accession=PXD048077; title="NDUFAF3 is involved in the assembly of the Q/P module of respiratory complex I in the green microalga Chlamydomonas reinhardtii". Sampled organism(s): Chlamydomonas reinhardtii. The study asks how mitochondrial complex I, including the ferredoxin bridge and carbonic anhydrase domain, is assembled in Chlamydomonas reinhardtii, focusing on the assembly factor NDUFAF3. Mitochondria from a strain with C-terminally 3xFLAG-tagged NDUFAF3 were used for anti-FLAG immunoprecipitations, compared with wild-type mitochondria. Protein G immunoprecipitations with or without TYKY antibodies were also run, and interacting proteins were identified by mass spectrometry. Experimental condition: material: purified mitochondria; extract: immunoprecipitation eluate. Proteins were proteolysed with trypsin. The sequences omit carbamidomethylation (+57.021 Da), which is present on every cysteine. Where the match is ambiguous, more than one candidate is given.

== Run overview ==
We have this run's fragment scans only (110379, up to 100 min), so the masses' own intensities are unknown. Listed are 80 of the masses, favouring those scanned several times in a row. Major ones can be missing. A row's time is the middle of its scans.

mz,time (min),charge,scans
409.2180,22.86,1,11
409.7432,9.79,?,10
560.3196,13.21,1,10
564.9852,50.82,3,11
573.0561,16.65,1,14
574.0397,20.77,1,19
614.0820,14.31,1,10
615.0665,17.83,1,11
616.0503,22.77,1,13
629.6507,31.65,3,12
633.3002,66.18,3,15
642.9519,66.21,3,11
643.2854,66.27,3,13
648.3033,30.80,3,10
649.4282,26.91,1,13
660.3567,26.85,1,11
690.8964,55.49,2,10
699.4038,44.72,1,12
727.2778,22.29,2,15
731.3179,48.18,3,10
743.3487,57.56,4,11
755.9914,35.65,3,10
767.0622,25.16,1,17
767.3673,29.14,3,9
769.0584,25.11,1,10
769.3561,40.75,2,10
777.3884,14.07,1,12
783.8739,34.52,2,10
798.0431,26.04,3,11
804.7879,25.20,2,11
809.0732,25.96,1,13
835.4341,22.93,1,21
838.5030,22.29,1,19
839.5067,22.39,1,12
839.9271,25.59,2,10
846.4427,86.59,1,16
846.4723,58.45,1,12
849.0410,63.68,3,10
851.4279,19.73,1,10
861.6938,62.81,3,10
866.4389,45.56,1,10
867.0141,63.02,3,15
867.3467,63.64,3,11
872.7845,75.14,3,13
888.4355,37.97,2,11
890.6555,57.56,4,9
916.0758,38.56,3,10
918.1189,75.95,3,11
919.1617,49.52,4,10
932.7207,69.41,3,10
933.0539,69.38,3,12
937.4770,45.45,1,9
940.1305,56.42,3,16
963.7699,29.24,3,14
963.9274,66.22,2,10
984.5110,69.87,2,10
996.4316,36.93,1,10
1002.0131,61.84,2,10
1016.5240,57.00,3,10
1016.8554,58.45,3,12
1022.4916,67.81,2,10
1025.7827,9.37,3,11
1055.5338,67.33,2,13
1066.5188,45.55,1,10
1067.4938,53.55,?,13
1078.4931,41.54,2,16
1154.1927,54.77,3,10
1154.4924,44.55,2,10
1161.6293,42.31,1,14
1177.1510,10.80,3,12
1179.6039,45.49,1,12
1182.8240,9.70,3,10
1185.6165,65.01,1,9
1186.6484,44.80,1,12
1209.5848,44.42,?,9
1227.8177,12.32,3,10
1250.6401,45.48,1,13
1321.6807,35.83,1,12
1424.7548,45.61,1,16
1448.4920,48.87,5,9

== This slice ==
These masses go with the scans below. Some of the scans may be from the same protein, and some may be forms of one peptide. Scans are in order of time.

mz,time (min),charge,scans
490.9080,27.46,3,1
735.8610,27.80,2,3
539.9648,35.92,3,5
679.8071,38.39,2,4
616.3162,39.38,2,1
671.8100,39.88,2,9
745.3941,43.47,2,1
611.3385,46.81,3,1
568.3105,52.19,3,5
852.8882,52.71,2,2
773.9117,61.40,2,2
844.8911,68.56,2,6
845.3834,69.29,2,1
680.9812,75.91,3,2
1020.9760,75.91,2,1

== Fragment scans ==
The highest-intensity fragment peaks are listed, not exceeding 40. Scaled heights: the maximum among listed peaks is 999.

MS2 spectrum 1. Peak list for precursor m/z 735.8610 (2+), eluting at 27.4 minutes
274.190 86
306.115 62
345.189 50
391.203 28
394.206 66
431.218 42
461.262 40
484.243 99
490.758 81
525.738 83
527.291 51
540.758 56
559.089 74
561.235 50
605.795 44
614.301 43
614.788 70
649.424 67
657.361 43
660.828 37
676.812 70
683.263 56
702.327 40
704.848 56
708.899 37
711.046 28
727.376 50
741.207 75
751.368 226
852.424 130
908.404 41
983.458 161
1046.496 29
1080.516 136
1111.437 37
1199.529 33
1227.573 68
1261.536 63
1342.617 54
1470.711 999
Candidate: KDFPMTGYQEVR
ID confidence: 99%
Matched peaks:
* 274.190 = y2
* 751.368 = y6
* 852.424 = y7
* 983.458 = y8
* 1080.516 = y9
* 540.758 = y9++
* 1227.573 = y10
* 614.301 = y10++
* 1342.617 = y11
* 391.203 = b3
* 702.327 = b6-H2O
* 525.738 = b9-H2O++
* 1470.711 = prec

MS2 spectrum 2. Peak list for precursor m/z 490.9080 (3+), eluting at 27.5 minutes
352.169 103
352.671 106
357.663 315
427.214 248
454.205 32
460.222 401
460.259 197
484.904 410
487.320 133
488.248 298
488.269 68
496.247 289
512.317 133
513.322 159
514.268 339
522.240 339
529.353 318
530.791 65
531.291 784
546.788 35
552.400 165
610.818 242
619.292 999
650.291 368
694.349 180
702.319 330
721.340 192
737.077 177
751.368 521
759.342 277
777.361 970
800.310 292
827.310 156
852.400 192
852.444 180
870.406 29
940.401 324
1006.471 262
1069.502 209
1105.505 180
Candidate: KDFPMTGYQEVR
ID confidence: 90%
Matched peaks:
* 531.291 = y4
* 694.349 = y5
* 751.368 = y6
* 488.248 = b4
* 619.292 = b5
* 777.361 = b7
* 514.268 = y4-NH3
* 702.319 = b6-H2O
* 759.342 = b7-H2O
* 484.904 = prec-H2O+++

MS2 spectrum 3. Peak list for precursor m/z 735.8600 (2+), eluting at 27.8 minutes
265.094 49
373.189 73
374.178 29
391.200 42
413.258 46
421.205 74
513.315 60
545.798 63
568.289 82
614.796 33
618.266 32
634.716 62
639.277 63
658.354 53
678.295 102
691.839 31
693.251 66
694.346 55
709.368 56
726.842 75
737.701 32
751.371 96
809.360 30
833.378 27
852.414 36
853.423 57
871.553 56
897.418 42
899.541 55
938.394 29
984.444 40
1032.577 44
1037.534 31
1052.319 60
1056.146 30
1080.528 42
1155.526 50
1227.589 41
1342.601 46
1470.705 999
The same precursor as scan 1 and at about the same time. Shared peaks include that scan's b3, y6, y7, y9, y10 and y11.
Candidate: KDFPMTGYQEVR
ID confidence: 99%
Matched peaks:
* 694.346 = y5
* 751.371 = y6
* 852.414 = y7
* 1080.528 = y9
* 1227.589 = y10
* 1342.601 = y11
* 391.200 = b3
* 373.189 = b3-H2O
* 374.178 = b3-NH3
* 726.842 = prec-H2O++
* 1470.705 = prec

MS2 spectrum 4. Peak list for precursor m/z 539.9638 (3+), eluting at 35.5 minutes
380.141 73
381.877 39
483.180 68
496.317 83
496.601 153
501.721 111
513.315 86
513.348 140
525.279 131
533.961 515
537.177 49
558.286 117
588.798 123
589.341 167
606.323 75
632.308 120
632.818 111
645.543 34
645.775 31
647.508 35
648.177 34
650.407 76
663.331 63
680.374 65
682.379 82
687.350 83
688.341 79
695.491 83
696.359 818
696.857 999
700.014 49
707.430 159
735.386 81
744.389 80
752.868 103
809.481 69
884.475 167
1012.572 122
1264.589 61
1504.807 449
Candidate: ILTDYGFTGHPLRK
ID confidence: 99%
Matched peaks:
* 513.348 = y4
* 650.407 = y5
* 707.430 = y6
* 1012.572 = y9
* 696.359 = y12++
* 1504.807 = y13
* 606.323 = b5
* 663.331 = b6
* 496.317 = y4-NH3
* 687.350 = y12-H2O++
* 744.389 = y13-NH3++
* 533.961 = prec-H2O+++
* 696.857 = y12++ iso1

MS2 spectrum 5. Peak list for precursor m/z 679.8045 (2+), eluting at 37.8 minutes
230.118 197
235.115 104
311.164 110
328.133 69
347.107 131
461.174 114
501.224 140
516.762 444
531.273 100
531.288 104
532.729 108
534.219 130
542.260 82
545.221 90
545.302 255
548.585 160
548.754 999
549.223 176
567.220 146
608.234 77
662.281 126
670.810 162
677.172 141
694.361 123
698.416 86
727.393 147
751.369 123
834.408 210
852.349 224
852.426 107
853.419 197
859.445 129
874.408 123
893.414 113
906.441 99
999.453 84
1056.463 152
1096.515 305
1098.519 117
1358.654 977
Relative to scan 2, this peptide measures about 112.11 Da lighter. Recurring here: that scan's y4, y5 and y6.
Candidate: DFPM(+15.99)TGYQEVR
ID confidence: 99%
Matched peaks:
* 531.288 = y4
* 694.361 = y5
* 751.369 = y6
* 852.426 = y7
* 999.453 = y8
* 1096.515 = y9
* 548.754 = y9++
* 608.234 = b5
* 834.408 = y7-H2O
* 516.762 = y9-CH4SO++
* 670.810 = prec-H2O++

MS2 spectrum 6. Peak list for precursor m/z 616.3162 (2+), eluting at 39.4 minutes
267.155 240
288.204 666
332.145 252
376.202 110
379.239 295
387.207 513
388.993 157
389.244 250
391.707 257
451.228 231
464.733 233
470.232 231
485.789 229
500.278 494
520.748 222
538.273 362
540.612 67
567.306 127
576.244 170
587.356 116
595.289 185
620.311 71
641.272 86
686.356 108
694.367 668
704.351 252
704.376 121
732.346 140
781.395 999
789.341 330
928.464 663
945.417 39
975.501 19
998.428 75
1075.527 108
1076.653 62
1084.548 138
Candidate: GVFFSGHPDLR
ID confidence: 99%
Matched peaks:
* 288.204 = y2
* 500.278 = y4
* 694.367 = y6
* 781.395 = y7
* 928.464 = y8
* 464.733 = y8++
* 1075.527 = y9
* 451.228 = b4
* 538.273 = b5
* 595.289 = b6
* 732.346 = b7
* 620.311 = y5-NH3
* 704.351 = a7

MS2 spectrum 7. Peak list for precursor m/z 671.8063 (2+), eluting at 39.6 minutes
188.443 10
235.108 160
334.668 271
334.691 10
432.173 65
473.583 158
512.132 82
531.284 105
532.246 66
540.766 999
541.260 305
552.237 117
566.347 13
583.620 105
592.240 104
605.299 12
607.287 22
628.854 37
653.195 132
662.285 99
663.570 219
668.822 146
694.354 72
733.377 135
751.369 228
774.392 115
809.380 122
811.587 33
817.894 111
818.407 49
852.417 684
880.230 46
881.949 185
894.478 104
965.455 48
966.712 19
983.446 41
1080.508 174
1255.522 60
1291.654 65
Against scan 5, the neutral mass is about 16.00 Da lighter. Recurring here: that scan's y4, y5, y6 and y7. Shifted by that mass: scan 5's b5 to 592.240, y8 to 983.446, y9 to 1080.508.
Candidate: DFPMTGYQEVR
ID confidence: 99%
Matched peaks:
* 531.284 = y4
* 694.354 = y5
* 751.369 = y6
* 852.417 = y7
* 983.446 = y8
* 1080.508 = y9
* 592.240 = b5
* 965.455 = y8-H2O
* 532.246 = y9-NH3++
* 235.108 = a2

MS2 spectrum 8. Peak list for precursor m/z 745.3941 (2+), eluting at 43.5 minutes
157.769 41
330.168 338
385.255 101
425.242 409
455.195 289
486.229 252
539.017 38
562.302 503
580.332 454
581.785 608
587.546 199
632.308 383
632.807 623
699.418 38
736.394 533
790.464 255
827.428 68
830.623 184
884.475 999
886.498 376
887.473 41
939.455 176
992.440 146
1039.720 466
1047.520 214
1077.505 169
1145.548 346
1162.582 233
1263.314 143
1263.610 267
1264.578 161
Relative to scan 4, the neutral mass is about 128.10 Da lighter. Shifted by that mass, divided by the ion's charge: that scan's y4 to 385.255 (y3 here), y9 to 884.475 (y8 here), y12++ to 632.308 (y11++ here).
Candidate: ILTDYGFTGHPLR
ID confidence: 90%
Matched peaks:
* 385.255 = y3
* 884.475 = y8
* 581.785 = y10++
* 1263.610 = y11
* 632.308 = y11++
* 425.242 = b4-H2O
* 736.394 = prec-H2O++
* 330.168 = LTD internal

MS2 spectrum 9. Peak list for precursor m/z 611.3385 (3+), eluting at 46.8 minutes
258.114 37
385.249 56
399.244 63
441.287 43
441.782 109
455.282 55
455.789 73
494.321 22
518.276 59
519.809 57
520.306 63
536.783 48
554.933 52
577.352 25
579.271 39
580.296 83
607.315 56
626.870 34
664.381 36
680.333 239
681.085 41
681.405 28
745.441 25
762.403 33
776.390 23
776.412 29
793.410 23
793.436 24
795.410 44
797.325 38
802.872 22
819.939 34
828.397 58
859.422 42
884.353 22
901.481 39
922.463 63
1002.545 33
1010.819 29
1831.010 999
Candidate: KRVVSEPLELTQEFR at M+1
ID confidence: 90%
Matched peaks:
* 680.333 = y5
* 793.410 = y6
* 922.463 = y7
* 518.276 = y8++
* 455.282 = b8++
* 519.809 = b9++
* 626.870 = b11++
* 776.390 = y6-NH3
* 681.405 = b6-H2O
* 819.939 = b14-H2O++
* 1831.010 = prec
* 520.306 = b9++ iso1

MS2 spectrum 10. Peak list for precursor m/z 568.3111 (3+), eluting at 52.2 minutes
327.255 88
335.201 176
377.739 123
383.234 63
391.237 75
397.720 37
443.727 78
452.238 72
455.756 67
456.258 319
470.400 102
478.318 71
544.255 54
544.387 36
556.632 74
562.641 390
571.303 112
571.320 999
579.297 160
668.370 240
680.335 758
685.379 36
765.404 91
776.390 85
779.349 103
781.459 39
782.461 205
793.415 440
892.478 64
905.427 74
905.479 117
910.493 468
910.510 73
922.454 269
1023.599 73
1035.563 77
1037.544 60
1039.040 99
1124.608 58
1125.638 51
Candidate: RVVSEPLELTQEFR
ID confidence: 90%
Matched peaks:
* 579.297 = y4
* 680.335 = y5
* 793.415 = y6
* 922.454 = y7
* 1035.563 = y8
* 571.320 = b5
* 668.370 = b6
* 781.459 = b7
* 391.237 = b7++
* 910.493 = b8
* 455.756 = b8++
* 1023.599 = b9
* 776.390 = y6-NH3
* 905.427 = y7-NH3
* 765.404 = y13-NH3++
* 892.478 = b8-H2O
* 327.255 = a3
* 562.641 = prec-NH3+++

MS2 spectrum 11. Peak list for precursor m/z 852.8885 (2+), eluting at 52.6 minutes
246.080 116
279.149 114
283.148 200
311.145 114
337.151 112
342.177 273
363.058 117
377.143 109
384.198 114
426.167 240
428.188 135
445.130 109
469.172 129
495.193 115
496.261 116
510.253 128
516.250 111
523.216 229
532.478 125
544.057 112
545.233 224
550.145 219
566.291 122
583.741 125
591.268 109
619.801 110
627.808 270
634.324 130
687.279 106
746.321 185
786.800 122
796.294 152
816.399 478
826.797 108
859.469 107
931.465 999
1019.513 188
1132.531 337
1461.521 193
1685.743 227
Candidate: YFDFNSPW(+15.99)ETLNR
ID confidence: 25%
Competing matches: YFDFNSP(+15.99)WETLNR (10%)
The peaks do not settle the modification site.
Matched peaks (best match):
* 931.465 = y7
* 1132.531 = y9
* 426.167 = b3
* 687.279 = b5
* 816.399 = y6-H2O
* 283.148 = a2

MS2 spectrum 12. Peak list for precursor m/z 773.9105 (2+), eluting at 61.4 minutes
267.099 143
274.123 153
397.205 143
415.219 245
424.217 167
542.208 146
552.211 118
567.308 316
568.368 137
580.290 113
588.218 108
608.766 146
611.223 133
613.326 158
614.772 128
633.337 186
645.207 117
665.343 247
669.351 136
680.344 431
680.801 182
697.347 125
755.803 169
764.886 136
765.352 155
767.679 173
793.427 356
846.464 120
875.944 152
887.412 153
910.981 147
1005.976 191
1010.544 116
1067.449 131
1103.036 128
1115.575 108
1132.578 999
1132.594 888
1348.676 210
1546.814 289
Relative to scan 10, the neutral mass is about 156.11 Da lighter. The peaks in common include that scan's y5 and y6. Shifted by that mass: scan 10's b5 to 415.219 (b4 here).
Candidate: VVSEPLELTQEFR
ID confidence: 90%
Matched peaks:
* 680.344 = y5
* 793.427 = y6
* 1132.594 = y9
* 1348.676 = y11
* 415.219 = b4
* 1115.575 = y9-NH3
* 397.205 = b4-H2O
* 1546.814 = prec

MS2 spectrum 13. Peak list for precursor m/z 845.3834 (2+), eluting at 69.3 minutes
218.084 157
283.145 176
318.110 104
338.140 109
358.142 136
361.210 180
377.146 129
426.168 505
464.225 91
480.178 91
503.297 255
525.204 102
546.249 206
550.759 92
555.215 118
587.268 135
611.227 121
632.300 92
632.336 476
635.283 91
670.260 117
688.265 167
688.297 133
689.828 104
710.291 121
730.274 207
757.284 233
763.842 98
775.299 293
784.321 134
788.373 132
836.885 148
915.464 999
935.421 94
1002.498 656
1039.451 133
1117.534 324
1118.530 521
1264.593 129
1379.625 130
Candidate: YFDFN(+0.98)SPWETLNR
ID confidence: 99%
Matched peaks:
* 503.297 = y4
* 632.336 = y5
* 915.464 = y7
* 1002.498 = y8
* 1117.534 = y9
* 1264.593 = y10
* 1379.625 = y11
* 763.842 = y12++
* 426.168 = b3
* 688.265 = b5
* 775.299 = b6
* 550.759 = y9-NH3++
* 555.215 = b4-H2O
* 670.260 = b5-H2O
* 757.284 = b6-H2O
* 283.145 = a2

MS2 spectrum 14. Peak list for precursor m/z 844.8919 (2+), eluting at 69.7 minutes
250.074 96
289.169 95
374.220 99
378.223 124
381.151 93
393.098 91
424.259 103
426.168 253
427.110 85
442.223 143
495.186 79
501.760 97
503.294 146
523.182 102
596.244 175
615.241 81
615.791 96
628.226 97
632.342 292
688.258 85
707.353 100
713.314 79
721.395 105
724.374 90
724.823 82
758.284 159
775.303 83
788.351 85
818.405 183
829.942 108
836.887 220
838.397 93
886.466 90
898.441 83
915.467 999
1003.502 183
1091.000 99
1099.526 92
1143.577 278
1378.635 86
Relative to scan 13, this peptide measures about 0.98 Da lighter. Shared peaks include scan 13's b3, y4, y5 and y7. Shifted by that mass: that scan's y11 to 1378.635.
Candidate: YFDFNSPWETLNR
ID confidence: 99%
Matched peaks:
* 503.294 = y4
* 632.342 = y5
* 818.405 = y6
* 915.467 = y7
* 501.760 = y8++
* 1378.635 = y11
* 426.168 = b3
* 898.441 = y7-NH3
* 1099.526 = y9-NH3

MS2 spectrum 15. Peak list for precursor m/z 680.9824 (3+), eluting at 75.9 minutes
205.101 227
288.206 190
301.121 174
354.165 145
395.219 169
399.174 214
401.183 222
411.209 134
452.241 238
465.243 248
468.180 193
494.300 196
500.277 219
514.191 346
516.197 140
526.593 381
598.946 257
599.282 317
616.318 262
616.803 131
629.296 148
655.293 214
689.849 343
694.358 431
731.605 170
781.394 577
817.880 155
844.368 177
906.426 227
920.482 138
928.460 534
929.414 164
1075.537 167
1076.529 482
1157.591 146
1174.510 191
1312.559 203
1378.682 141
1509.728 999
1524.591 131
Compared with scan 6, this peptide measures about 809.31 Da heavier. Shared peaks include scan 6's y2, y4, y6, y7, y8 and y9.
Candidate: ETWDMFGVFFSGHPDLR
ID confidence: 99%
Matched peaks:
* 288.206 = y2
* 500.277 = y4
* 694.358 = y6
* 781.394 = y7
* 928.460 = y8
* 1075.537 = y9
* 616.318 = y11++
* 1378.682 = y12
* 689.849 = y12++
* 1509.728 = y13
* 1157.591 = y10-NH3
* 399.174 = b3-H2O
* 514.191 = b4-H2O

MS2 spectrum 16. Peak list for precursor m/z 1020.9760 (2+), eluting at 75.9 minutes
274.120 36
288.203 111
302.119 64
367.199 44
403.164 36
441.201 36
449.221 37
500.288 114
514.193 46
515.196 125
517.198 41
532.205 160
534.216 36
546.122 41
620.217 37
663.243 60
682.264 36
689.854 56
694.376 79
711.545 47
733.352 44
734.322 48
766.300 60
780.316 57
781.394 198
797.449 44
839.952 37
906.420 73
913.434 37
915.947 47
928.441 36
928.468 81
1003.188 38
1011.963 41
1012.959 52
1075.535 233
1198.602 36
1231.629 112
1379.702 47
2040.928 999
Same neutral mass as scan 15, in a different charge state and at about the same time. Recurring here: that scan's y2, y4, y7, y8, y9 and y12++.
Candidate: ETWDMFGVFFSGHPDLR
ID confidence: 99%
Matched peaks:
* 288.203 = y2
* 500.288 = y4
* 694.376 = y6
* 781.394 = y7
* 928.468 = y8
* 1075.535 = y9
* 1231.629 = y11
* 689.854 = y12++
* 532.205 = b4
* 663.243 = b5
* 514.193 = b4-H2O
* 1011.963 = prec-H2O++
* 2040.928 = prec
* 403.164 = TWD internal

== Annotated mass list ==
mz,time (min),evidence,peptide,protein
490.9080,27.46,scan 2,KDFPMTGYQEVR,NADH:ubiquinone oxidoreductase 30kDa subunit domain-containing protein (A8IHL3)
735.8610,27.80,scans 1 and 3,KDFPMTGYQEVR,NADH:ubiquinone oxidoreductase 30kDa subunit domain-containing protein (A8IHL3)
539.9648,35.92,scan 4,ILTDYGFTGHPLRK,NADH:ubiquinone oxidoreductase 30kDa subunit domain-containing protein (A8IHL3)
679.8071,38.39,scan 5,DFPM(+15.99)TGYQEVR,NADH:ubiquinone oxidoreductase 30kDa subunit domain-containing protein (A8IHL3)
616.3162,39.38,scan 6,GVFFSGHPDLR,NADH:ubiquinone oxidoreductase 30kDa subunit domain-containing protein (A8IHL3)
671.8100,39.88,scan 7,DFPMTGYQEVR,NADH:ubiquinone oxidoreductase 30kDa subunit domain-containing protein (A8IHL3)
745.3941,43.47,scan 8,ILTDYGFTGHPLR,NADH:ubiquinone oxidoreductase 30kDa subunit domain-containing protein (A8IHL3)
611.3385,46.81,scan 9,KRVVSEPLELTQEFR at M+1,NADH:ubiquinone oxidoreductase 30kDa subunit domain-containing protein (A8IHL3)
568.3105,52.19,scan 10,RVVSEPLELTQEFR,NADH:ubiquinone oxidoreductase 30kDa subunit domain-containing protein (A8IHL3)
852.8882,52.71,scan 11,YFDFNSPW(+15.99)ETLNR (only a guess),"NADH:ubiquinone oxidoreductase 30kDa subunit domain-containing protein (A8IHL3), if the peptide is right"
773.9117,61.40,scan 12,VVSEPLELTQEFR,NADH:ubiquinone oxidoreductase 30kDa subunit domain-containing protein (A8IHL3)
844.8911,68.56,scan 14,YFDFNSPWETLNR,NADH:ubiquinone oxidoreductase 30kDa subunit domain-containing protein (A8IHL3)
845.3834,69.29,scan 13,YFDFN(+0.98)SPWETLNR,NADH:ubiquinone oxidoreductase 30kDa subunit domain-containing protein (A8IHL3)
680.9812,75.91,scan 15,ETWDMFGVFFSGHPDLR,NADH:ubiquinone oxidoreductase 30kDa subunit domain-containing protein (A8IHL3)
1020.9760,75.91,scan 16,ETWDMFGVFFSGHPDLR,NADH:ubiquinone oxidoreductase 30kDa subunit domain-containing protein (A8IHL3)

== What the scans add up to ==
- Scans 1, 2, 3, 4, 5, 6, 7, 8, 9, 10, 12, 13, 14, 15 and 16: 10 peptides of NADH:ubiquinone oxidoreductase 30kDa subunit domain-containing protein (CHLRE_07g327400v5, A8IHL3). These scans cover residues 207-223, 225-249 and 255-282 of its 282 residues. Scan 11 may belong here too.